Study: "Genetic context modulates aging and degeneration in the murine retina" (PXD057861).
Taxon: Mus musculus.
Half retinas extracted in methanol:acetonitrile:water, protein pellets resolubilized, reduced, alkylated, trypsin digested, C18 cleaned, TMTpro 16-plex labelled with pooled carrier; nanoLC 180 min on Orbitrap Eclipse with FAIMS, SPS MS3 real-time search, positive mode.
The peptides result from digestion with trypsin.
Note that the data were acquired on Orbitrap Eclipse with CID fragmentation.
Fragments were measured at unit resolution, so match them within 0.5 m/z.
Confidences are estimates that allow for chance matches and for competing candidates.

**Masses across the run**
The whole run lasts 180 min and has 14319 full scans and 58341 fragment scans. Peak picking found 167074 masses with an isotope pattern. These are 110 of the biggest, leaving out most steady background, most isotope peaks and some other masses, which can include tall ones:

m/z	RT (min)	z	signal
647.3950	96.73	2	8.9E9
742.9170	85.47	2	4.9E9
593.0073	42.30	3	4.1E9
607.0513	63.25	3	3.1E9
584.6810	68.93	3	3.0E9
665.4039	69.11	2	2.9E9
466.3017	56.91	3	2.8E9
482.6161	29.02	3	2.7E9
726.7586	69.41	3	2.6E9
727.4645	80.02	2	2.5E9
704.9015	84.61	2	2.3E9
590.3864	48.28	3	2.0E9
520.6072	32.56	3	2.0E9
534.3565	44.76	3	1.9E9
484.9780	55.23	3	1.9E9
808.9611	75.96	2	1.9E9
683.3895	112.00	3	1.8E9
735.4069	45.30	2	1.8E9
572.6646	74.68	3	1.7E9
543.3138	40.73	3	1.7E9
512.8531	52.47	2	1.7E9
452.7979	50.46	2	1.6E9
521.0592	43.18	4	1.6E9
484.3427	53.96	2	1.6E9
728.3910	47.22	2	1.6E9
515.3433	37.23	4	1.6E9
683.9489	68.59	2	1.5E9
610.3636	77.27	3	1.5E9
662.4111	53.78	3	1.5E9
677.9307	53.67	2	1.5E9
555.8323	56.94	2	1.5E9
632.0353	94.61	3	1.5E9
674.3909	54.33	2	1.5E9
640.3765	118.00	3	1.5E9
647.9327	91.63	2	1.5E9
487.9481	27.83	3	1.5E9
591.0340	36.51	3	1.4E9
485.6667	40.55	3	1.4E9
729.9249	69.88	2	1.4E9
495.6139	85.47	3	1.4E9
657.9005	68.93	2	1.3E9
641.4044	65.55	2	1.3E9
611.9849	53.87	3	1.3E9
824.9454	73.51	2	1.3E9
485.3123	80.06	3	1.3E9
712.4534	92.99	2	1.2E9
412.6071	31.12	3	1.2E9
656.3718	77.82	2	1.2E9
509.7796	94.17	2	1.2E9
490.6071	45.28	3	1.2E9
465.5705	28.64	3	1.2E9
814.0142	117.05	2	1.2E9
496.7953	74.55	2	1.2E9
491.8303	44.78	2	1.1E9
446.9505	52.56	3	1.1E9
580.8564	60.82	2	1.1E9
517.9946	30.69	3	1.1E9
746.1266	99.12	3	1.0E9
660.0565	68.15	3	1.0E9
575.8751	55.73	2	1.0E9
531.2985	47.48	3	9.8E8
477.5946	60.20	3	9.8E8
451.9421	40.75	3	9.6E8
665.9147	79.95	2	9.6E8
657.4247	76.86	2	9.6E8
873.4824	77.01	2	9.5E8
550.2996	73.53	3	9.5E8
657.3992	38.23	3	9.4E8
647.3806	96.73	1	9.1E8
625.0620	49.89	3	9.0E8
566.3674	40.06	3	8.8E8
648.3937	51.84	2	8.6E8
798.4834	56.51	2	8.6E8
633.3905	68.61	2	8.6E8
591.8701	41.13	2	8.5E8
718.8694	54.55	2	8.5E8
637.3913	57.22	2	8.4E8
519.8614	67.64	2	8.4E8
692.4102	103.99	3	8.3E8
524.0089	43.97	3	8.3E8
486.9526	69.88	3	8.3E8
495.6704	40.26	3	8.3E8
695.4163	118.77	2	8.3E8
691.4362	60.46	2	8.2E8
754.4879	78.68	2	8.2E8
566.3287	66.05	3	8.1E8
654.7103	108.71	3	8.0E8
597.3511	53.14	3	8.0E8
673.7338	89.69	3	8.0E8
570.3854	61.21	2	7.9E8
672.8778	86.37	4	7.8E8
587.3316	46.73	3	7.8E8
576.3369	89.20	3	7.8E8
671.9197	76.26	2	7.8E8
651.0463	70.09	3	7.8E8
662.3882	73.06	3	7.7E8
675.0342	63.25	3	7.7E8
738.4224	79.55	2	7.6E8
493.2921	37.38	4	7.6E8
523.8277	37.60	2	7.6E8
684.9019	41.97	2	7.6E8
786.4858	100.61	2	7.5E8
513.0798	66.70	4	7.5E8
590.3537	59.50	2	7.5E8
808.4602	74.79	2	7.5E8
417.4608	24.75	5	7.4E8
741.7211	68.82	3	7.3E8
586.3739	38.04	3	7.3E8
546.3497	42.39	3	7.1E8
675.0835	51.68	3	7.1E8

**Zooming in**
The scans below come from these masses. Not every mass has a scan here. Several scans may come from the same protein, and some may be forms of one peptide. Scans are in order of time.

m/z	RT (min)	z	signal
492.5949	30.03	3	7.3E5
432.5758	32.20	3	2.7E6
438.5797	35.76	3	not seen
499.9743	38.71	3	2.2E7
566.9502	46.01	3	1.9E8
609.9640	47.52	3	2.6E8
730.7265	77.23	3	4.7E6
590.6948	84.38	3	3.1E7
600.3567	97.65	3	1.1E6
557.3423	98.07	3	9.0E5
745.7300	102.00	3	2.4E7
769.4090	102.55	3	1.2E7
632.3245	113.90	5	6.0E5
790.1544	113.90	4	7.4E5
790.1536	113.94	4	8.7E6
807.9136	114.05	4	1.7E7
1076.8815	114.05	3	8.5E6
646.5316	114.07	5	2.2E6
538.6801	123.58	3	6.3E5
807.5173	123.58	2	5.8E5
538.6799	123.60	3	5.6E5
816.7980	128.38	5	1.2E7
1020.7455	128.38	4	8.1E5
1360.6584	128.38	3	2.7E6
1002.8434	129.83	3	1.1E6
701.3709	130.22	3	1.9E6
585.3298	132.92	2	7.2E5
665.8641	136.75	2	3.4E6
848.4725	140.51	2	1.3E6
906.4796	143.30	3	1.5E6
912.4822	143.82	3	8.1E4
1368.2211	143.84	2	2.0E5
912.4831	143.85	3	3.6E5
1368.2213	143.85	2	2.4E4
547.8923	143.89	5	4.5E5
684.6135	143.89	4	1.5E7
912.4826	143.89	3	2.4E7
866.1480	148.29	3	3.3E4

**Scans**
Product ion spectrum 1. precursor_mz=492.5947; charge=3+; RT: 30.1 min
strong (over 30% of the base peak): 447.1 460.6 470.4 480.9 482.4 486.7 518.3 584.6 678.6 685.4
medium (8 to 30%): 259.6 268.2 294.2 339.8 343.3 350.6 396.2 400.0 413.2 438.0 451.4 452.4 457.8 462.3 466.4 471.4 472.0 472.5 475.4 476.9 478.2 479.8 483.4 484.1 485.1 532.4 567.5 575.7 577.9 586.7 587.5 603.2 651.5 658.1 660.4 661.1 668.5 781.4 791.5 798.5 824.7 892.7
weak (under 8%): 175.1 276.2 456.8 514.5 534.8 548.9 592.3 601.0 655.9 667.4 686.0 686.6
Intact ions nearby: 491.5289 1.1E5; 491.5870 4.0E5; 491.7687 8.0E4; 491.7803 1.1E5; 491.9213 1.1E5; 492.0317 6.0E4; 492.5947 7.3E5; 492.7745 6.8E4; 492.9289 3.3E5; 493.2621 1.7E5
Fragment matches: y1 at 175.1, y2 at 276.2, y6^2+ at 343.3, b5^2+ or y3-NH3 at 396.2, y7^2+ at 400.0, y3 at 413.2, b6-H2O^2+ at 438.0, b6^2+ at 447.1, y4 at 470.4, y8^2+ at 479.8, precursor-H2O^3+ at 486.7, b3 at 518.3, b8^2+ at 532.4, y5 at 584.6, b9^2+ at 601.0, b10^2+ at 651.5, b4-H2O at 660.4, y6-H2O at 667.4, b4 at 678.6, y6 at 685.4, b5 at 791.5, y7 at 798.5, b6 at 892.7
Peptide call: [TMTpro]-AAAC[Carbamidomethyl]LTNGHTR 99%
Protein: Ceramide synthase 4 (Cers4, Q9D6J1)

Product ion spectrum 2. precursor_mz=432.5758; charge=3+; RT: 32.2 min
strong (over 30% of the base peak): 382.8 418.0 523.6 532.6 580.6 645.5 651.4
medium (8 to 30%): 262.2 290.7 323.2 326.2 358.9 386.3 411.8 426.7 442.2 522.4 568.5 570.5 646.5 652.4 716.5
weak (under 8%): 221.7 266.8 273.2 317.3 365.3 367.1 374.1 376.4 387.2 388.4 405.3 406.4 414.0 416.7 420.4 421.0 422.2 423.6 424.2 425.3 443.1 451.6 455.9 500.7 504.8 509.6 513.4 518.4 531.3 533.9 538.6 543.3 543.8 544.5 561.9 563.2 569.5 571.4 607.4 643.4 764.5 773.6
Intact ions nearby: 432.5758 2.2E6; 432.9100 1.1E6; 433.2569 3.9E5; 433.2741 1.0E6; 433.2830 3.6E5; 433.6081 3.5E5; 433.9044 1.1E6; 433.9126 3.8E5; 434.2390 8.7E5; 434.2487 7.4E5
Fragment matches: no assignments
Peptide call: no confident match

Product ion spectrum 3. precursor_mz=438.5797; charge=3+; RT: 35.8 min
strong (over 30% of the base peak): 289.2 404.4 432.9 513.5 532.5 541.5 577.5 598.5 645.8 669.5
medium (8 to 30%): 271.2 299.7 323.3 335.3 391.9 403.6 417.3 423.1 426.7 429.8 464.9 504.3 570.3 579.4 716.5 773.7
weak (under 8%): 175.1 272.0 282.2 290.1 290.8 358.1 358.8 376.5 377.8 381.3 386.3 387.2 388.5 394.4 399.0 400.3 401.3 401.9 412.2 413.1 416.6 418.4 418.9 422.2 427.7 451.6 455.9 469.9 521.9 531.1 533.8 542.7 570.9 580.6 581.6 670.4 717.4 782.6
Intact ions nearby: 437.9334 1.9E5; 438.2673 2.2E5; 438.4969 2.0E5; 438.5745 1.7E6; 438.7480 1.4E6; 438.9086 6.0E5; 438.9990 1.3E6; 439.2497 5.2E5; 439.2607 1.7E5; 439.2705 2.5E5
Fragment matches: y1 at 175.1, y2-H2O or y4^2+ at 271.2, y2 at 289.2, y5^2+ at 299.7, y6^2+ at 335.3, b1 at 376.5, y7^2+ at 391.9, y3 at 404.4, precursor-H2O^3+ at 432.9, y9^2+ at 469.9, b8-H2O^2+ or a3 at 504.3, b8^2+ at 513.5, b3 at 532.5, y4 at 541.5, b9^2+ at 570.3, y5 at 598.5, b4 at 645.8, y6 at 669.5, y6 isotope at 670.4, b5 at 716.5, b5 isotope at 717.4, b6 at 773.7, y7 at 782.6
Peptide call: [TMTpro]-AGVLAGHDNR 99%
Protein: Guanine nucleotide-binding protein G(I)/G(S)/G(T) subunit beta-1 (Gnb1, P62874) (or a close relative)

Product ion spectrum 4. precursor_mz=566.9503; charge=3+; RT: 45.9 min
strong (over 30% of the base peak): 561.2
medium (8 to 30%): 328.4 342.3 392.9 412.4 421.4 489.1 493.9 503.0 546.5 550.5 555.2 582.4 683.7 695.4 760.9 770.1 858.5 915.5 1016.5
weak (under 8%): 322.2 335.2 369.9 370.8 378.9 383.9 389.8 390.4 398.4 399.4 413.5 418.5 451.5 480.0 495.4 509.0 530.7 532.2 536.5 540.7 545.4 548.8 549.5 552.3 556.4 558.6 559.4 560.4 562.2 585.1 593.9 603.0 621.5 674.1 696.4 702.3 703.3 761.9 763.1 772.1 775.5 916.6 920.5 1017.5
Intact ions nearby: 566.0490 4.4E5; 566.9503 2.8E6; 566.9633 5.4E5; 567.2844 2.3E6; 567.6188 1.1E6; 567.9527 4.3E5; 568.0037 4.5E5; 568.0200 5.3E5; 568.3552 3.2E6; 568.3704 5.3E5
Fragment matches: b4^2+ at 342.3, b5^2+ at 392.9, b6-H2O^2+ at 412.4, b1 at 418.5, b7-H2O^2+ at 493.9, y3 at 495.4, b7^2+ at 503.0, y8^2+ at 509.0, b3 at 546.5, b8-H2O^2+ at 550.5, b8^2+ at 559.4, precursor-H2O^3+ at 561.2, y4 at 582.4, b9-H2O^2+ at 593.9, b9^2+ at 603.0, y5 at 695.4, y5 isotope at 696.4, b11^2+ at 763.1, y6 at 858.5, y7 at 915.5, y7 isotope at 916.6, y8 at 1016.5, y8 isotope at 1017.5
Peptide call: [TMTpro]-LAGHTGYLSC[Carbamidomethyl]C[Carbamidomethyl]R 99%
Protein: Guanine nucleotide-binding protein G(I)/G(S)/G(T) subunit beta-1 (Gnb1, P62874)

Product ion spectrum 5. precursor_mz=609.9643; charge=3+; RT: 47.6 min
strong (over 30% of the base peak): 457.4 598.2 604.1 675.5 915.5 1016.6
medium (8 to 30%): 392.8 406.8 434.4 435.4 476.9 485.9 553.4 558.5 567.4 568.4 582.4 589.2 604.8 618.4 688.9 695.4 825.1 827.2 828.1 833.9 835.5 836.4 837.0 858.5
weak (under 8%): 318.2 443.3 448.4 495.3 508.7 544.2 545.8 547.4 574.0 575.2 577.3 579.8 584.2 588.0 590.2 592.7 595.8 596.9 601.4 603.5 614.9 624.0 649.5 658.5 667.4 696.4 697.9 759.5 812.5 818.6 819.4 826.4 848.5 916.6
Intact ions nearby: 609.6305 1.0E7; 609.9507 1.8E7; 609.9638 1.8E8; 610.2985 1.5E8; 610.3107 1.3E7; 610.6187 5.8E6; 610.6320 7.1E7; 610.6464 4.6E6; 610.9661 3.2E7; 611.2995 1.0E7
Against scan 4, the neutral mass is about 129.04 Da heavier. Shared peaks include scan 4's y3, y4, y5, y6, y7 and y8. Shifted by that mass, divided by the ion's charge: that scan's b1 to 547.4 (b2 here), b3 to 675.5 (b4 here), b4^2+ to 406.8 (b5^2+ here), b5^2+ to 457.4 (b6^2+ here), b7^2+ to 567.4 (b8^2+ here).
Fragment matches: b5^2+ at 406.8, b1 at 434.4, b6^2+ at 457.4, b7-H2O^2+ at 476.9, b7^2+ at 485.9, y3 at 495.3, b2 at 547.4, b8-H2O^2+ at 558.5, b8^2+ at 567.4, y9^2+ at 577.3, y4 at 582.4, precursor-H2O^3+ at 604.1, b3 at 618.4, b9^2+ at 624.0, b4 at 675.5, y5 at 695.4, y5 isotope at 696.4, y12^2+ at 697.9, b5 at 812.5, y6 at 858.5, y7 at 915.5, y7 isotope at 916.6, y8 at 1016.6
Peptide call: [TMTpro]-ELAGHTGYLSC[Carbamidomethyl]C[Carbamidomethyl]R 99%
Protein: Guanine nucleotide-binding protein G(I)/G(S)/G(T) subunit beta-1 (Gnb1, P62874)

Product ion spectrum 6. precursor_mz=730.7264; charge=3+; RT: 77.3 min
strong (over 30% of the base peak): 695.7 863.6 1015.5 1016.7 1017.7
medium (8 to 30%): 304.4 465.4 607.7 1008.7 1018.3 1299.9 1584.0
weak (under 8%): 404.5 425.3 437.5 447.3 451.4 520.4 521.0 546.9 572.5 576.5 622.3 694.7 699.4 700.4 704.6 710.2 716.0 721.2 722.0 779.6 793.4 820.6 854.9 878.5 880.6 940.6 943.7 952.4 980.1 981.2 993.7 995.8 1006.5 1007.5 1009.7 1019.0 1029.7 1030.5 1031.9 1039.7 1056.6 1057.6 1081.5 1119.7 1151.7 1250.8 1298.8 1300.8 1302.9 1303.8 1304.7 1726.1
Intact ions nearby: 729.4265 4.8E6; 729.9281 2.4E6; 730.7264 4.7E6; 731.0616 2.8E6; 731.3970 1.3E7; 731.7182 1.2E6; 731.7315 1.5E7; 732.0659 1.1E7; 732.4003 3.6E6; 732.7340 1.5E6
Fragment matches: y2^2+ at 304.4, a1 at 437.5, b1 at 465.4, y2 at 607.7, y3-H2O at 704.6, b4 at 793.4, y13^2+ at 863.6, y5 at 880.6, b5 at 940.6, y6 at 993.7, b13^2+ at 1008.7, b6 at 1039.7, y8 at 1151.7, y9 at 1250.8, b12 at 1584.0, y13 at 1726.1
Peptide call: [TMTpro]-C[Carbamidomethyl]PAC[Carbamidomethyl]FVGTITGDK[TMTpro]R 99%
Protein: Phosphoribosylformylglycinamidine synthase (Pfas, Q5SUR0)

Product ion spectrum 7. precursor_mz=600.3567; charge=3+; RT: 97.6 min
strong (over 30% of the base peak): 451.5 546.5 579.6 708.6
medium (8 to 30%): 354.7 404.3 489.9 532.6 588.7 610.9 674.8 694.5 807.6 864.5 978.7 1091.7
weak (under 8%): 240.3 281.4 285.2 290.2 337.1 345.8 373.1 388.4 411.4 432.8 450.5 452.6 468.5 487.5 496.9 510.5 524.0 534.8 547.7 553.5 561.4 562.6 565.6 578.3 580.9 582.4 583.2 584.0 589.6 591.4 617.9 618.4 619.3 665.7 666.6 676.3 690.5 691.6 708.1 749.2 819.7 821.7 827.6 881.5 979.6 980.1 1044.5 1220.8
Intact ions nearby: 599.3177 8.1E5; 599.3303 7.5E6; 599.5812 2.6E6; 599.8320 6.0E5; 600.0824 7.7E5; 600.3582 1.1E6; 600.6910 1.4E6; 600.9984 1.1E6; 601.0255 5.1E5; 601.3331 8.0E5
Fragment matches: y3^2+ at 354.7, b4^2+ at 404.3, y4^2+ at 411.4, y1 at 451.5, y1 isotope at 452.6, y5^2+ at 468.5, b6^2+ at 489.9, y6^2+ at 496.9, b7^2+ at 546.5, y7^2+ at 553.5, y2 at 579.6, b8^2+ at 610.9, b9^2+ or y9-H2O^2+ at 674.8, y3-H2O at 690.5, y3-H2O isotope at 691.6, b3 at 694.5, y3 at 708.6, b4 at 807.6, y4 at 821.7, b5 at 864.5, b6 at 978.7, b6 isotope at 979.6, b7 at 1091.7, b8 at 1220.8
Peptide call: [TMTpro]-ELFLGNIEQK[TMTpro] 99%
Protein: Complex I assembly factor ACAD9, mitochondrial (Acad9, Q8JZN5)

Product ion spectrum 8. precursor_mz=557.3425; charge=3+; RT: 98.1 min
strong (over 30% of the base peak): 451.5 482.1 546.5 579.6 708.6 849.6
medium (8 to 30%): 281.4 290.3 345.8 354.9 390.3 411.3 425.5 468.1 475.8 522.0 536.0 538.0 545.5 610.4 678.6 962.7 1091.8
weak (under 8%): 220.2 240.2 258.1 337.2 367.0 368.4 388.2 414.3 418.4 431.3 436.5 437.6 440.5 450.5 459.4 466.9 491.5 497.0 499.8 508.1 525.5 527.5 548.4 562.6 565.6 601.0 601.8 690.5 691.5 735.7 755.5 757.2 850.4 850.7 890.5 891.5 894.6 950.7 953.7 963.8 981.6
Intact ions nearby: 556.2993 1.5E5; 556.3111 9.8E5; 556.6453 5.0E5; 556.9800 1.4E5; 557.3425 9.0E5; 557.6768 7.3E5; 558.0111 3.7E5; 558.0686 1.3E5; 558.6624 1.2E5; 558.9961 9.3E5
Relative to scan 7, the neutral mass is about 129.04 Da lighter. Shared peaks include scan 7's y1, y2, y3, y3^2+, y4^2+, y5^2+ and y6^2+. Shifted by that mass, divided by the ion's charge: that scan's b4 to 678.6 (b3 here), b5 to 735.7 (b4 here), b6 to 849.6 (b5 here), b6^2+ to 425.5 (b5^2+ here), b7 to 962.7 (b6 here).
Fragment matches: y2^2+ at 290.3, y3^2+ at 354.9, b4^2+ at 368.4, a1 at 390.3, y4^2+ at 411.3, b1 at 418.4, b5^2+ at 425.5, y1 at 451.5, y5^2+ at 468.1, b6^2+ at 482.1, y6^2+ at 497.0, b7^2+ at 546.5, y2 at 579.6, b8^2+ at 610.4, b3 at 678.6, y3-H2O at 690.5, y3 at 708.6, b4 at 735.7, b5 at 849.6, b6 at 962.7, b6 isotope at 963.8, b7 at 1091.8
Peptide call: [TMTpro]-LFLGNIEQK[TMTpro] 99%
Protein: Complex I assembly factor ACAD9, mitochondrial (Acad9, Q8JZN5)

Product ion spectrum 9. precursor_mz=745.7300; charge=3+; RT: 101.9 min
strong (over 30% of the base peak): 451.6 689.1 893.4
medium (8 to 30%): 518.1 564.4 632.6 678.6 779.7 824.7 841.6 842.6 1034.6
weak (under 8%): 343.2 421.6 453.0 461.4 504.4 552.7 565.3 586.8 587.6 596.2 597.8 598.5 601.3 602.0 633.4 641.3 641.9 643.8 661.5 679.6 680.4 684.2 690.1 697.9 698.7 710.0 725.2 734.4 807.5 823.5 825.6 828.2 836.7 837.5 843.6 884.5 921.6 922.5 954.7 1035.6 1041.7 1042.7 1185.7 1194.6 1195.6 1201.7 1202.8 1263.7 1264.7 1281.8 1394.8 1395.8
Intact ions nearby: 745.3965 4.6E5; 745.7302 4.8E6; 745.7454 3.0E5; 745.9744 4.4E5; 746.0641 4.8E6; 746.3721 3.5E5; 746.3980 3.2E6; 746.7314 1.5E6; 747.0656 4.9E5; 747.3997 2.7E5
Fragment matches: y1 at 451.6, b2-H2O at 504.4, b7^2+ at 518.1, y2 at 564.4, y2 isotope at 565.3, b8^2+ at 597.8, b9-H2O^2+ at 632.6, b9^2+ at 641.3, y3-NH3 at 661.5, y3 at 678.6, y3 isotope at 679.6, b10-H2O^2+ at 689.1, b10^2+ at 697.9, b11^2+ at 779.7, b5 at 807.5, y4-H2O at 823.5, y4-NH3 at 824.7, y4-NH3 isotope at 825.6, b12^2+ at 836.7, y4 at 841.6, y4 isotope at 842.6, b13^2+ at 893.4, b6 at 921.6, b6 isotope at 922.5, y5 at 954.7, b7 at 1034.6, b7 isotope at 1035.6, y6 at 1041.7, y6 isotope at 1042.7, b8 at 1194.6, b8 isotope at 1195.6, y7 at 1201.7, y7 isotope at 1202.8, b9-H2O at 1263.7, b9-H2O isotope at 1264.7, b10 at 1394.8, b10 isotope at 1395.8
Peptide call: [TMTpro]-C[Carbamidomethyl]GGLDNIC[Carbamidomethyl]SIYNLK[TMTpro] 99%
Protein: Guanine nucleotide-binding protein G(I)/G(S)/G(T) subunit beta-1 (Gnb1, P62874) (or a close relative)

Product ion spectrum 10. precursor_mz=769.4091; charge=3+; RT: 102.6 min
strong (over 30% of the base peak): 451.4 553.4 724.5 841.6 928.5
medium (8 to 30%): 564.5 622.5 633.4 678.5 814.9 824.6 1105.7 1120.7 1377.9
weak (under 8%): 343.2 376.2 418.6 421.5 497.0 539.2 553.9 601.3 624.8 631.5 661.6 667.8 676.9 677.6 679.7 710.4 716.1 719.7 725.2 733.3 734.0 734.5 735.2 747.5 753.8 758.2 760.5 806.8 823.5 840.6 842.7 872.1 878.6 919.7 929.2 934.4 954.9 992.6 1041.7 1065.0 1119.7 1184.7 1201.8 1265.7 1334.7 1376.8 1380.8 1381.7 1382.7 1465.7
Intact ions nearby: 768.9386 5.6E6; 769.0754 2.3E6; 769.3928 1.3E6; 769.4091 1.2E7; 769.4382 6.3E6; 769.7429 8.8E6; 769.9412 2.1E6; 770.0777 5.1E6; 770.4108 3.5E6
Relative to scan 9, the neutral mass is about 71.04 Da heavier. Recurring here: that scan's y1, y2, y3, y4, y6 and y7. Moved by the same mass, divided by the ion's charge: that scan's b5 to 878.6 (b6 here), b6 to 992.6 (b7 here), b7 to 1105.7 (b8 here), b7^2+ to 553.4 (b8^2+ here), b8 to 1265.7 (b9 here).
Fragment matches: b1 at 376.2, y4^2+ at 421.5, y1 at 451.4, b7^2+ at 497.0, b8^2+ at 553.4, y2 at 564.5, b9^2+ at 633.4, y3-NH3 at 661.6, b10^2+ at 676.9, y3 at 678.5, y3 isotope at 679.7, b11-H2O^2+ at 724.5, b12^2+ at 814.9, y4-NH3 at 824.6, y4 at 841.6, y4 isotope at 842.7, b13^2+ at 872.1, b6 at 878.6, b14-H2O^2+ at 919.7, b14^2+ at 928.5, b7 at 992.6, y6 at 1041.7, b8 at 1105.7, y7-NH3 at 1184.7, y7 at 1201.8, b9 at 1265.7, b10-H2O at 1334.7, b11 at 1465.7
Peptide call: [TMTpro]-AC[Carbamidomethyl]GGLDNIC[Carbamidomethyl]SIYNLK[TMTpro] 99%
Protein: Guanine nucleotide-binding protein G(I)/G(S)/G(T) subunit beta-1 (Gnb1, P62874) (or a close relative)

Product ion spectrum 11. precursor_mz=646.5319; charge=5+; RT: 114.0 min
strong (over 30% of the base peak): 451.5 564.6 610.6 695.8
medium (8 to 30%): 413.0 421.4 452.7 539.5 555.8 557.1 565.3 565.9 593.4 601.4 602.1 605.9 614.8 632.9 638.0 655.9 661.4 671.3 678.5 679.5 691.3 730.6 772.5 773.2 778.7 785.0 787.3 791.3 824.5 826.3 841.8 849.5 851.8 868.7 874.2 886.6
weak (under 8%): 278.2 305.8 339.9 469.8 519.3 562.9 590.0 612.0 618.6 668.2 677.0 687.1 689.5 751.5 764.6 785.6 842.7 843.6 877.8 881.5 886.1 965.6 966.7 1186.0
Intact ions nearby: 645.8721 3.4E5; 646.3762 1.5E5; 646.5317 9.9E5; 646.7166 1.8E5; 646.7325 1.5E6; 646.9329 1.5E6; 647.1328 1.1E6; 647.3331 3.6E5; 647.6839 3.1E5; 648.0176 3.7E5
Compared with scan 10, this peptide measures about 922.42 Da heavier. The peaks in common include scan 10's y1, y2, y3, y4 and y4^2+.
Fragment matches: y3^2+ at 339.9, y4^2+ at 421.4, y1 at 451.5, b2 at 539.5, y2 at 564.6, b3 at 610.6, y3 at 678.5, y3 isotope at 679.5, b13^2+ at 787.3, y4 at 841.8, y4 isotope at 842.7, b6 at 851.8, y13^2+ at 886.1, b7 at 965.6, b20-H2O^2+ at 1186.0
Peptide call: [TMTpro]-AYAPSGNYVAC[Carbamidomethyl]GGLDNIC[Carbamidomethyl]SIYNLK[TMTpro] 90%
Protein: Guanine nucleotide-binding protein G(I)/G(S)/G(T) subunit beta-1 (Gnb1, P62874) (or a close relative)

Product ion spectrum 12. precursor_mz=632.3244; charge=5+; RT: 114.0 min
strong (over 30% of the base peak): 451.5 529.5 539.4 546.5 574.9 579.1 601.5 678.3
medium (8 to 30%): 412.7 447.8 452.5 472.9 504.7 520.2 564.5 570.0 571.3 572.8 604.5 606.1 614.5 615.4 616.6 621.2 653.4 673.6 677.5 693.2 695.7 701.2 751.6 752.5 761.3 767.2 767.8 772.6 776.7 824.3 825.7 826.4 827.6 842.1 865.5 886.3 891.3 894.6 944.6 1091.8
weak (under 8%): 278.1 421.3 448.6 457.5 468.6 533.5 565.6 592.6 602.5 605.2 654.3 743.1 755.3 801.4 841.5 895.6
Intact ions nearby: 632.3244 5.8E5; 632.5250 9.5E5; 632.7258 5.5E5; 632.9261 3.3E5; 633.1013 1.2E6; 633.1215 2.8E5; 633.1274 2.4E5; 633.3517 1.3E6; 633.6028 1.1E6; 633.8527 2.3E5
Relative to scan 11, this peptide measures about 71.04 Da lighter. Recurring here: scan 11's y1, y2, y3, y4, y4^2+ and y13^2+. Shifted by that mass, divided by the ion's charge: scan 11's b3 to 539.4 (b2 here), b7 to 894.6 (b6 here), b13^2+ to 751.6 (b12^2+ here).
Fragment matches: y4^2+ at 421.3, y1 at 451.5, y1 isotope at 452.5, b7^2+ at 529.5, b2 at 539.4, y2-H2O at 546.5, y2 at 564.5, y2 isotope at 565.6, b8^2+ at 579.1, y7^2+ at 601.5, y3 at 678.3, b12^2+ at 751.6, y10^2+ at 772.6, y4 at 841.5, b14^2+ at 865.5, y13^2+ at 886.3, b6 at 894.6, b6 isotope at 895.6
Peptide call: [TMTpro]-YAPSGNYVAC[Carbamidomethyl]GGLDNIC[Carbamidomethyl]SIYNLK[TMTpro] 90%
Protein: Guanine nucleotide-binding protein G(I)/G(S)/G(T) subunit beta-1 (Gnb1, P62874) (or a close relative)

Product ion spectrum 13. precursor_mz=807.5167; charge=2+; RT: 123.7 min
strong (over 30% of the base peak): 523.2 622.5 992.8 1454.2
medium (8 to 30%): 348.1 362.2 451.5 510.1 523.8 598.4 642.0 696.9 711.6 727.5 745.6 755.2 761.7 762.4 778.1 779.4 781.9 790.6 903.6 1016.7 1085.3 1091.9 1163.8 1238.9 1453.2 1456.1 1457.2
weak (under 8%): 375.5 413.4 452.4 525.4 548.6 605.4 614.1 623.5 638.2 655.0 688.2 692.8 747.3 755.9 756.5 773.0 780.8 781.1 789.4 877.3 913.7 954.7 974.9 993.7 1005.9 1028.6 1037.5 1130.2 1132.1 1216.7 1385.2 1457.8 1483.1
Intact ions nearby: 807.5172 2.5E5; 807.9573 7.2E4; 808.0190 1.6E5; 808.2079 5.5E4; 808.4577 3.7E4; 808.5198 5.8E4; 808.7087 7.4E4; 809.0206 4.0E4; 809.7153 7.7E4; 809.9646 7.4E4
Fragment matches: y1 at 451.5, y1 isotope at 452.4, b2 at 523.2, y2 at 598.4, b3 at 622.5, b3 isotope at 623.5, y3 at 711.6, b5 at 790.6, b6 at 903.6, y6 at 992.8, y6 isotope at 993.7, b7 at 1016.7, y7 at 1091.9, b8 at 1163.8, y8 at 1238.9
Peptide call: [TMTpro]-AFVPAILFK[TMTpro] 99%
Protein: Regulator of nonsense transcripts 2 (Upf2, A2AT37)

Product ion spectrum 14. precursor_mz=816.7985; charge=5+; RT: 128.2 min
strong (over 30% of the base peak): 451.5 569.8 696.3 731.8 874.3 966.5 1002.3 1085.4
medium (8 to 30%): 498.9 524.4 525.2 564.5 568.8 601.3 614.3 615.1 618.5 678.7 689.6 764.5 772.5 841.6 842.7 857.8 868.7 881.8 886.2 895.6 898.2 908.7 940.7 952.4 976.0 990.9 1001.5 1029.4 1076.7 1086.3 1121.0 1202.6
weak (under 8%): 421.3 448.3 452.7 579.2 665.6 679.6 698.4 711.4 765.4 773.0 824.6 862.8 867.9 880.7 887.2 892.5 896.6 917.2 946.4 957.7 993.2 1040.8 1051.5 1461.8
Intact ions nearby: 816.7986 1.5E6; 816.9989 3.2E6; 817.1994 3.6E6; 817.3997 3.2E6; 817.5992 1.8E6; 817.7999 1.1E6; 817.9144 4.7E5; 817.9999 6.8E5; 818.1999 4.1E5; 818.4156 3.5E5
Relative to scan 11, this peptide measures about 851.33 Da heavier. Recurring here: that scan's y1, y2, y3, y4, y4^2+ and y13^2+. Shifted by that mass: scan 11's b3 to 1461.8 (b10 here).
Fragment matches: y4^2+ at 421.3, y1 at 451.5, b6^2+ at 498.9, y2 at 564.5, b3 at 665.6, y3 at 678.7, y3 isotope at 679.6, b4 at 764.5, b4 isotope at 765.4, y10^2+ at 772.5, y4-NH3 at 824.6, y4 at 841.6, y4 isotope at 842.7, y12^2+ at 857.8, y13^2+ at 886.2, b5 at 895.6, b5 isotope at 896.6, y14^2+ at 966.5, b15^2+ at 990.9, y15^2+ at 1001.5, b10 at 1461.8
Peptide call: [TMTpro]-SSWVMTC[Carbamidomethyl]AYAPSGNYVAC[Carbamidomethyl]GGLDNIC[Carbamidomethyl]SIYNLK[TMTpro] 99%
Protein: Guanine nucleotide-binding protein G(I)/G(S)/G(T) subunit beta-1 (Gnb1, P62874) (or a close relative)

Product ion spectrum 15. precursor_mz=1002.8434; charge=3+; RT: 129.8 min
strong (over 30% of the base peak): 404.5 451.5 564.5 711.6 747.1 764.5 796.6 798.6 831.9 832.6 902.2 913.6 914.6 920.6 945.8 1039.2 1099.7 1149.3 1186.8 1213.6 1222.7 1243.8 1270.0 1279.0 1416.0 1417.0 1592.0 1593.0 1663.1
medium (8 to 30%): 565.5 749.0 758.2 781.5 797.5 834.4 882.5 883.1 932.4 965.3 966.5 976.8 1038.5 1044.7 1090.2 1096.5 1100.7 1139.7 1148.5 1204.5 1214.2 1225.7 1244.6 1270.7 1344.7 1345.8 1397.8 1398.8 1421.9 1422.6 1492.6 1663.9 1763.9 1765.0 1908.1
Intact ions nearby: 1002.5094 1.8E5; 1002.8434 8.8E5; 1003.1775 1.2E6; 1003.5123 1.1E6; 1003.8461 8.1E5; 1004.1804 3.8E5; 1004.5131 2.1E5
Fragment matches: b1 at 404.5, y1 at 451.5, y2 at 564.5, y2 isotope at 565.5, y3 at 711.6, b12^2+ at 747.1, y11-H2O^2+ at 749.0, y11^2+ at 758.2, b4 at 764.5, y4-NH3 at 781.5, b13^2+ at 796.6, y4 at 798.6, b14^2+ at 831.9, b15^2+ at 882.5, b16-H2O^2+ at 902.2, y5 at 913.6, y5 isotope at 914.6, b6 at 920.6, b18-H2O^2+ at 1038.5, y6 at 1099.7, b20-H2O^2+ at 1139.7, b20^2+ at 1148.5, y7 at 1186.8, y8-H2O at 1225.7, y8 at 1243.8, y8 isotope at 1244.6, b22^2+ at 1279.0, y9 at 1344.7, y9 isotope at 1345.8, y10-H2O at 1397.8, y10-H2O isotope at 1398.8, y10 at 1416.0, y10 isotope at 1417.0, b11 at 1421.9, b13 at 1592.0, b13 isotope at 1593.0, b15 at 1763.9, b17 at 1908.1
Peptide call: [TMTpro]-VSC[Carbamidomethyl]LGVTD[Dehydrated]DGMAVATGSWDSFLK[TMTpro] 30%; alternatively [TMTpro]-VSC[Carbamidomethyl]LGVT[Dehydrated]DDGMAVATGSWDSFLK[TMTpro] 30%; alternatively [TMTpro]-VSC[Carbamidomethyl]LGVTDD[Dehydrated]GMAVATGSWDSFLK[TMTpro] 25%
The fragments leave the site open.
Protein: Guanine nucleotide-binding protein G(I)/G(S)/G(T) subunit beta-1 (Gnb1, P62874) (or a close relative)

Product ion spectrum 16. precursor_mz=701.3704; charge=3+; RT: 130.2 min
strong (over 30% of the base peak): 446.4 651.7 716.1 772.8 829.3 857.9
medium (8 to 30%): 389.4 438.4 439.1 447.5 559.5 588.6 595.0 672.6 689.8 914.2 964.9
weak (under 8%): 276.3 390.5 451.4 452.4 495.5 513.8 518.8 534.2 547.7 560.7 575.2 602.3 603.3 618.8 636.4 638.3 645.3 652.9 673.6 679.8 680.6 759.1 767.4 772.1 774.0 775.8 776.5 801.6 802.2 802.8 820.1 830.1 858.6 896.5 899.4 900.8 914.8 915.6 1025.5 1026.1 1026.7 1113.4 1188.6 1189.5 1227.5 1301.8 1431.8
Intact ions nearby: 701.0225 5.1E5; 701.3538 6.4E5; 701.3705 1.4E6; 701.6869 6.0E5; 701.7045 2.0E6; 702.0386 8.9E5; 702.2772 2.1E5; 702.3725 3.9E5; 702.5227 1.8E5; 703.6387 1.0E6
Fragment matches: y2 at 276.3, y3 at 389.4, y3 isotope at 390.5, y4 at 446.4, y4 isotope at 447.5, y5 at 559.5, y5 isotope at 560.7, b7^2+ or y10-H2O^2+ at 595.0, b8^2+ at 651.7, y6 at 672.6, y6 isotope at 673.6, b9^2+ at 716.1, b4 at 767.4, b10^2+ at 772.8, y7 at 801.6, b11-H2O^2+ at 820.1, b11^2+ at 829.3, b12^2+ at 857.9, b5 at 896.5, b13^2+ at 914.2, y8 at 914.8, y8 isotope at 915.6, b14^2+ at 964.9, b6 at 1025.5, b7 at 1188.6, b7 isotope at 1189.5, b8 at 1301.8
Peptide call: [TMTpro]-FEGEEEYLEILGITR 99%
Protein: Limbic system-associated membrane protein (Lsamp, Q8BLK3)

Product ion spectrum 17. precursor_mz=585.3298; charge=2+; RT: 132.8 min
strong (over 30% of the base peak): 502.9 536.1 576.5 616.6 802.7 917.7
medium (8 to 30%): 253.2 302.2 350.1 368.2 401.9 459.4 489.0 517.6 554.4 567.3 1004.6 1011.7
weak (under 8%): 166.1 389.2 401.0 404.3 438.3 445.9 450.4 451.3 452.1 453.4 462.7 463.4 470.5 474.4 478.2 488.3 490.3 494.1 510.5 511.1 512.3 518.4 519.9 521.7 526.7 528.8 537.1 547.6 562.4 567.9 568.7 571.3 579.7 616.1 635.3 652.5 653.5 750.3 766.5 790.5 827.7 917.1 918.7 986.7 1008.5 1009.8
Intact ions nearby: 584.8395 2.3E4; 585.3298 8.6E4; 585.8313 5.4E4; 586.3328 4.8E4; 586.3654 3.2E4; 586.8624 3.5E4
Fragment matches: y2 at 253.2, y3-H2O at 350.1, y3 at 368.2, b2 at 517.6, y4 at 554.4, precursor-H2O^2+ at 576.5, b3 at 616.6, y5 at 653.5, y6 at 766.5, b4 at 802.7, b5 at 917.7, b5 isotope at 918.7, b6-H2O at 986.7, b6 at 1004.6
Peptide call: [TMTpro]-VIVWDSF 99%
Protein: Guanine nucleotide-binding protein subunit beta-5 (Gnb5, P62881)

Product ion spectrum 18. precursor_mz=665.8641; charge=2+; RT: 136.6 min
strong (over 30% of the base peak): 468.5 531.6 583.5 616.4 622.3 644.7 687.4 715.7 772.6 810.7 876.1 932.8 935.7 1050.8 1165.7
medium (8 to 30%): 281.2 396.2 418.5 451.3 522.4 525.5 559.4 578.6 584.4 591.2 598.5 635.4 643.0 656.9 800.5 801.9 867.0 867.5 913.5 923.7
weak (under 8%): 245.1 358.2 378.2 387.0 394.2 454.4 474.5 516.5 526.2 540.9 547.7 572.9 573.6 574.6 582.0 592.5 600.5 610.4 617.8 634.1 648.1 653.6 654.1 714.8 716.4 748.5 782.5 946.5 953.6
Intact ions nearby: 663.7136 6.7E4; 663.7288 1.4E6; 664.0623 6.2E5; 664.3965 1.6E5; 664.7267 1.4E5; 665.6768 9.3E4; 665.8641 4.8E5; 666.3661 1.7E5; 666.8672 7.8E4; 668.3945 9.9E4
Fragment matches: y2 at 281.2, y3-H2O at 378.2, y3 at 396.2, b1 at 418.5, b2 at 531.6, y4 at 559.4, y5 at 616.4, b3 at 644.7, precursor-H2O^2+ at 656.9, y6 at 687.4, b4 at 715.7, b5 at 772.6, y7-H2O at 782.5, y7 at 800.5, y8 at 913.5, b6 at 935.7, b7 at 1050.8, b8 at 1165.7
Peptide call: [TMTpro]-LLLAGYDDF 99%
Protein: Guanine nucleotide-binding protein G(I)/G(S)/G(T) subunit beta-1 (Gnb1, P62874) (or a close relative)

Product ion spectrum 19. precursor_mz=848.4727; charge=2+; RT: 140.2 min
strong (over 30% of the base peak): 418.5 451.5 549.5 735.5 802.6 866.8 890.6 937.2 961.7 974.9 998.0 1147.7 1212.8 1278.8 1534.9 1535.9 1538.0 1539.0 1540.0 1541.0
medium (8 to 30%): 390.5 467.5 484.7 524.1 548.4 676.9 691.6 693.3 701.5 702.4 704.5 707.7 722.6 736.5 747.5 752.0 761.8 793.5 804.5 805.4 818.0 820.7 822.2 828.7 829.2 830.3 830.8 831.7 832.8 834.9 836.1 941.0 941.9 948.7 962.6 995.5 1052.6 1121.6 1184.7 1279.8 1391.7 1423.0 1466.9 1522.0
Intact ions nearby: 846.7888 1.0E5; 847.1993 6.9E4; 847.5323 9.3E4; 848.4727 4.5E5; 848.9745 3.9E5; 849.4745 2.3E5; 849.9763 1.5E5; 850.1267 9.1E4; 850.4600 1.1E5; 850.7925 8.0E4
Fragment matches: a1 at 390.5, b1 at 418.5, y4-NH3 at 467.5, b2 at 549.5, y6 at 701.5, y6 isotope at 702.4, a3 at 707.7, b3 at 735.5, b3 isotope at 736.5, y8 at 961.7, y8 isotope at 962.6, b6 at 1052.6, y9 at 1147.7, b7 at 1212.8, y10 at 1278.8, y10 isotope at 1279.8, b9 at 1423.0, b10 at 1522.0
Peptide call: [TMTpro]-LMWLFGC[Carbamidomethyl]PLVR 99%
Protein: Phosphoribosylformylglycinamidine synthase (Pfas, Q5SUR0)

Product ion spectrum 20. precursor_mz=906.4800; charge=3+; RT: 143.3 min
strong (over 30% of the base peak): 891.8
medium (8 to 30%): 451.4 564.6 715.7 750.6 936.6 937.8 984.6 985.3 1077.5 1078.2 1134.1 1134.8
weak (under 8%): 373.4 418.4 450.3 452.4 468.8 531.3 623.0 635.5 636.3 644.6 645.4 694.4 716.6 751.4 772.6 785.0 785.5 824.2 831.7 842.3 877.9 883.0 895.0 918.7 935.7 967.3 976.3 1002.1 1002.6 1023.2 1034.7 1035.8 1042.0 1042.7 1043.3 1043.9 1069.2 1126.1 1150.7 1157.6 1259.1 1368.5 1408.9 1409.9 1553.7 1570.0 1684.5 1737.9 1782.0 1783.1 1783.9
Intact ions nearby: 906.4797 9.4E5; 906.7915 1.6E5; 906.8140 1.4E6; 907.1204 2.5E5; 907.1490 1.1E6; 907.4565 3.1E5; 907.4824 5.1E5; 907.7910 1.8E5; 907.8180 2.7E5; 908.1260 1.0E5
Fragment matches: b1 at 418.4, y1 at 451.4, y1 isotope at 452.4, y2 at 564.6, y3 at 635.5, b3 at 644.6, b3 isotope at 645.4, b4 at 715.7, b4 isotope at 716.6, y4 at 750.6, y4 isotope at 751.4, b5 at 772.6, b11^2+ at 785.0, b12^2+ at 842.3, b13^2+ at 891.8, b6 at 935.7, y5 at 936.6, y5 isotope at 937.8, b14^2+ at 984.6, y14^2+ at 1002.1, y6 at 1035.8, b15^2+ at 1042.0, b16^2+ at 1077.5, b17^2+ at 1134.1, y17^2+ at 1150.7, b10 at 1408.9, b10 isotope at 1409.9, b13 at 1782.0
Peptide call: [TMTpro]-LLLAGYD[Dehydrated]DFNC[Carbamidomethyl]NVWDALK[TMTpro] 45%; alternatively [TMTpro]-LLLAGYDD[Dehydrated]FNC[Carbamidomethyl]NVWDALK[TMTpro] 45%
The fragments leave the site open.
Protein: Guanine nucleotide-binding protein G(I)/G(S)/G(T) subunit beta-1 (Gnb1, P62874)

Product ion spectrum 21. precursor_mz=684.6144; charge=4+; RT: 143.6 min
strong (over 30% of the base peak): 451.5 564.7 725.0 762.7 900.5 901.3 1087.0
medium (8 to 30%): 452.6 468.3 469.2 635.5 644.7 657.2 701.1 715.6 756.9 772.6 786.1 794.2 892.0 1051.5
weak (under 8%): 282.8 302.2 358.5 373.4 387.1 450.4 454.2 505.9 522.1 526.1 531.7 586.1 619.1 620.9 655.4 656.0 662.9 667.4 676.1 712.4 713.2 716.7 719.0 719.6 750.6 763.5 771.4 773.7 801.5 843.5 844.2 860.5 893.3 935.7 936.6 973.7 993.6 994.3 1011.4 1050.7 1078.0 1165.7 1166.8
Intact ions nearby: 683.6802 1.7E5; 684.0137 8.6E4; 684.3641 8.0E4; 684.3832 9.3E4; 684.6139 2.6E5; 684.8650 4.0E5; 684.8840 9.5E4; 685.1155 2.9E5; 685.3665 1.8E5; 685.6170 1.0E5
Relative to scan 18, the neutral mass is about 1404.71 Da heavier. Shared peaks include that scan's b3, b4, b5, b6, b7 and b8.
Fragment matches: y1 at 451.5, y1 isotope at 452.6, b6^2+ at 468.3, y5^2+ at 469.2, y2 at 564.7, y3 at 635.5, b3 at 644.7, b9^2+ at 657.2, b4 at 715.6, b4 isotope at 716.7, y4 at 750.6, b5 at 772.6, b5 isotope at 773.7, y10^2+ at 786.1, b11^2+ at 794.2, y11^2+ at 843.5, b13^2+ at 900.5, y12^2+ at 901.3, b6 at 935.7, y5 at 936.6, b14^2+ at 993.6, b7 at 1050.7, b16^2+ at 1087.0, b8 at 1165.7, b8 isotope at 1166.8
Peptide call: [TMTpro]-LLLAGYDDFNC[Carbamidomethyl]NVWDALK[TMTpro] 99%
Protein: Guanine nucleotide-binding protein G(I)/G(S)/G(T) subunit beta-1 (Gnb1, P62874)

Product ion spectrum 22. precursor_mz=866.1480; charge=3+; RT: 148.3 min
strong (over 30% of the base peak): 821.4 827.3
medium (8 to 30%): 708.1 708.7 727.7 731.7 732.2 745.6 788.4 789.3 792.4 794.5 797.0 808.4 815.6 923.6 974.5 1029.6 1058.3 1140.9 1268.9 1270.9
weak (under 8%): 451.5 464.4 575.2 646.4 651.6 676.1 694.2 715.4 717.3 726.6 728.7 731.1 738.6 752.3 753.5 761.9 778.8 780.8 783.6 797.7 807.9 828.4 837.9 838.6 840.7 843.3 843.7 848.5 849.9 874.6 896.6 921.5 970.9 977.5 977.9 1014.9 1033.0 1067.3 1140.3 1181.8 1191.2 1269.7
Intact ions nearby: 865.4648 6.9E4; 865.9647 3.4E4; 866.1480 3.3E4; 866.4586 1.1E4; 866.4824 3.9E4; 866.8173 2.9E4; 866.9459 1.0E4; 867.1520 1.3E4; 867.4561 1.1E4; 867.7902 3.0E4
Fragment matches: b11-H2O^2+ at 708.1, b12^2+ at 745.6, b5 at 788.4, b13^2+ at 789.3, b14-H2O^2+ at 808.4, b16^2+ at 923.6, b20^2+ at 1140.3
Peptide call: [TMTpro]-AGVQQPVYATIGSGIVNTAFTVV 60%
Protein: Solute carrier family 2, facilitated glucose transporter member 1 (Slc2a1, P17809), if the peptide is right

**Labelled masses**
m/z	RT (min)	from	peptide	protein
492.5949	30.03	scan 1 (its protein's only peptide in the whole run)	[TMTpro]-AAAC[Carbamidomethyl]LTNGHTR	Cers4 (rests on one peptide)
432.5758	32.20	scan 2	unassigned	-
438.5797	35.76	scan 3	[TMTpro]-AGVLAGHDNR	Gnb1 (or a close relative)
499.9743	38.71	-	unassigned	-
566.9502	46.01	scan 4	[TMTpro]-LAGHTGYLSC[Carbamidomethyl]C[Carbamidomethyl]R	Gnb1
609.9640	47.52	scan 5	[TMTpro]-ELAGHTGYLSC[Carbamidomethyl]C[Carbamidomethyl]R	Gnb1
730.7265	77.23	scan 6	[TMTpro]-C[Carbamidomethyl]PAC[Carbamidomethyl]FVGTITGDK[TMTpro]R	Pfas
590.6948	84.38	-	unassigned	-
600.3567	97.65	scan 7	[TMTpro]-ELFLGNIEQK[TMTpro]	Acad9
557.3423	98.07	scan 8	[TMTpro]-LFLGNIEQK[TMTpro]	Acad9
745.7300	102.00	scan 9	[TMTpro]-C[Carbamidomethyl]GGLDNIC[Carbamidomethyl]SIYNLK[TMTpro]	Gnb1 (or a close relative)
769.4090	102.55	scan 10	[TMTpro]-AC[Carbamidomethyl]GGLDNIC[Carbamidomethyl]SIYNLK[TMTpro]	Gnb1 (or a close relative)
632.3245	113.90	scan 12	[TMTpro]-YAPSGNYVAC[Carbamidomethyl]GGLDNIC[Carbamidomethyl]SIYNLK[TMTpro]	Gnb1 (or a close relative)
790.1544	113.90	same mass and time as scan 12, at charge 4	[TMTpro]-YAPSGNYVAC[Carbamidomethyl]GGLDNIC[Carbamidomethyl]SIYNLK[TMTpro]	Gnb1 (or a close relative)
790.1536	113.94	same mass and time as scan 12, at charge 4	[TMTpro]-YAPSGNYVAC[Carbamidomethyl]GGLDNIC[Carbamidomethyl]SIYNLK[TMTpro]	Gnb1 (or a close relative)
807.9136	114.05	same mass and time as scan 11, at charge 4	[TMTpro]-AYAPSGNYVAC[Carbamidomethyl]GGLDNIC[Carbamidomethyl]SIYNLK[TMTpro]	Gnb1 (or a close relative)
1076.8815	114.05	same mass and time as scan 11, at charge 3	[TMTpro]-AYAPSGNYVAC[Carbamidomethyl]GGLDNIC[Carbamidomethyl]SIYNLK[TMTpro]	Gnb1 (or a close relative)
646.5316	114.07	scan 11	[TMTpro]-AYAPSGNYVAC[Carbamidomethyl]GGLDNIC[Carbamidomethyl]SIYNLK[TMTpro]	Gnb1 (or a close relative)
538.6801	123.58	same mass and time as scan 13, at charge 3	[TMTpro]-AFVPAILFK[TMTpro]	Upf2
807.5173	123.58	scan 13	[TMTpro]-AFVPAILFK[TMTpro]	Upf2
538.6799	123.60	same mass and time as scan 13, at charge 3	[TMTpro]-AFVPAILFK[TMTpro]	Upf2
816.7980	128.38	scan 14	[TMTpro]-SSWVMTC[Carbamidomethyl]AYAPSGNYVAC[Carbamidomethyl]GGLDNIC[Carbamidomethyl]SIYNLK[TMTpro]	Gnb1 (or a close relative)
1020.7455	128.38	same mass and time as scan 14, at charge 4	[TMTpro]-SSWVMTC[Carbamidomethyl]AYAPSGNYVAC[Carbamidomethyl]GGLDNIC[Carbamidomethyl]SIYNLK[TMTpro]	Gnb1 (or a close relative)
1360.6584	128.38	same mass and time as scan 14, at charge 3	[TMTpro]-SSWVMTC[Carbamidomethyl]AYAPSGNYVAC[Carbamidomethyl]GGLDNIC[Carbamidomethyl]SIYNLK[TMTpro]	Gnb1 (or a close relative)
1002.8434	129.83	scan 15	[TMTpro]-VSC[Carbamidomethyl]LGVTD[Dehydrated]DGMAVATGSWDSFLK[TMTpro] (site uncertain)	Gnb1 (or a close relative)
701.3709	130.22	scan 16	[TMTpro]-FEGEEEYLEILGITR	Lsamp
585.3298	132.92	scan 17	[TMTpro]-VIVWDSF	Gnb5
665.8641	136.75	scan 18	[TMTpro]-LLLAGYDDF	Gnb1 (or a close relative)
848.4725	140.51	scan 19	[TMTpro]-LMWLFGC[Carbamidomethyl]PLVR	Pfas
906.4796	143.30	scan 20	[TMTpro]-LLLAGYD[Dehydrated]DFNC[Carbamidomethyl]NVWDALK[TMTpro] (site uncertain)	Gnb1
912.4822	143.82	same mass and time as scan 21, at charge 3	[TMTpro]-LLLAGYDDFNC[Carbamidomethyl]NVWDALK[TMTpro]	Gnb1
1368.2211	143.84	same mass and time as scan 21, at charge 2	[TMTpro]-LLLAGYDDFNC[Carbamidomethyl]NVWDALK[TMTpro]	Gnb1
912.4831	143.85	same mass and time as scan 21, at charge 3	[TMTpro]-LLLAGYDDFNC[Carbamidomethyl]NVWDALK[TMTpro]	Gnb1
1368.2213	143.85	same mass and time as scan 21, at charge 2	[TMTpro]-LLLAGYDDFNC[Carbamidomethyl]NVWDALK[TMTpro]	Gnb1
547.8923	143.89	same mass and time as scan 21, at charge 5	[TMTpro]-LLLAGYDDFNC[Carbamidomethyl]NVWDALK[TMTpro]	Gnb1
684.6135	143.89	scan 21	[TMTpro]-LLLAGYDDFNC[Carbamidomethyl]NVWDALK[TMTpro]	Gnb1
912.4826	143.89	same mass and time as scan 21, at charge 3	[TMTpro]-LLLAGYDDFNC[Carbamidomethyl]NVWDALK[TMTpro]	Gnb1
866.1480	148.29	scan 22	[TMTpro]-AGVQQPVYATIGSGIVNTAFTVV (uncertain)	Slc2a1, if the peptide is right

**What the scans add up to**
- Scans 3, 4, 5, 9, 10, 11, 12, 14, 15, 18, 20 and 21: 11 peptides of Guanine nucleotide-binding protein G(I)/G(S)/G(T) subunit beta-1 (Gnb1, P62874). These scans cover residues 97-127, 138-150, 284-301 and 305-337 of its 340 residues. 8 of the peptides could also come from a close relative.
- Scans 6 and 19: 2 peptides of Phosphoribosylformylglycinamidine synthase (Pfas, Q5SUR0). These scans cover residues 60-70 and 584-597 of its 1337 residues.
- Scans 7 and 8: 2 peptides of Complex I assembly factor ACAD9, mitochondrial (Acad9, Q8JZN5). These scans cover residues 46-55 of its 625 residues.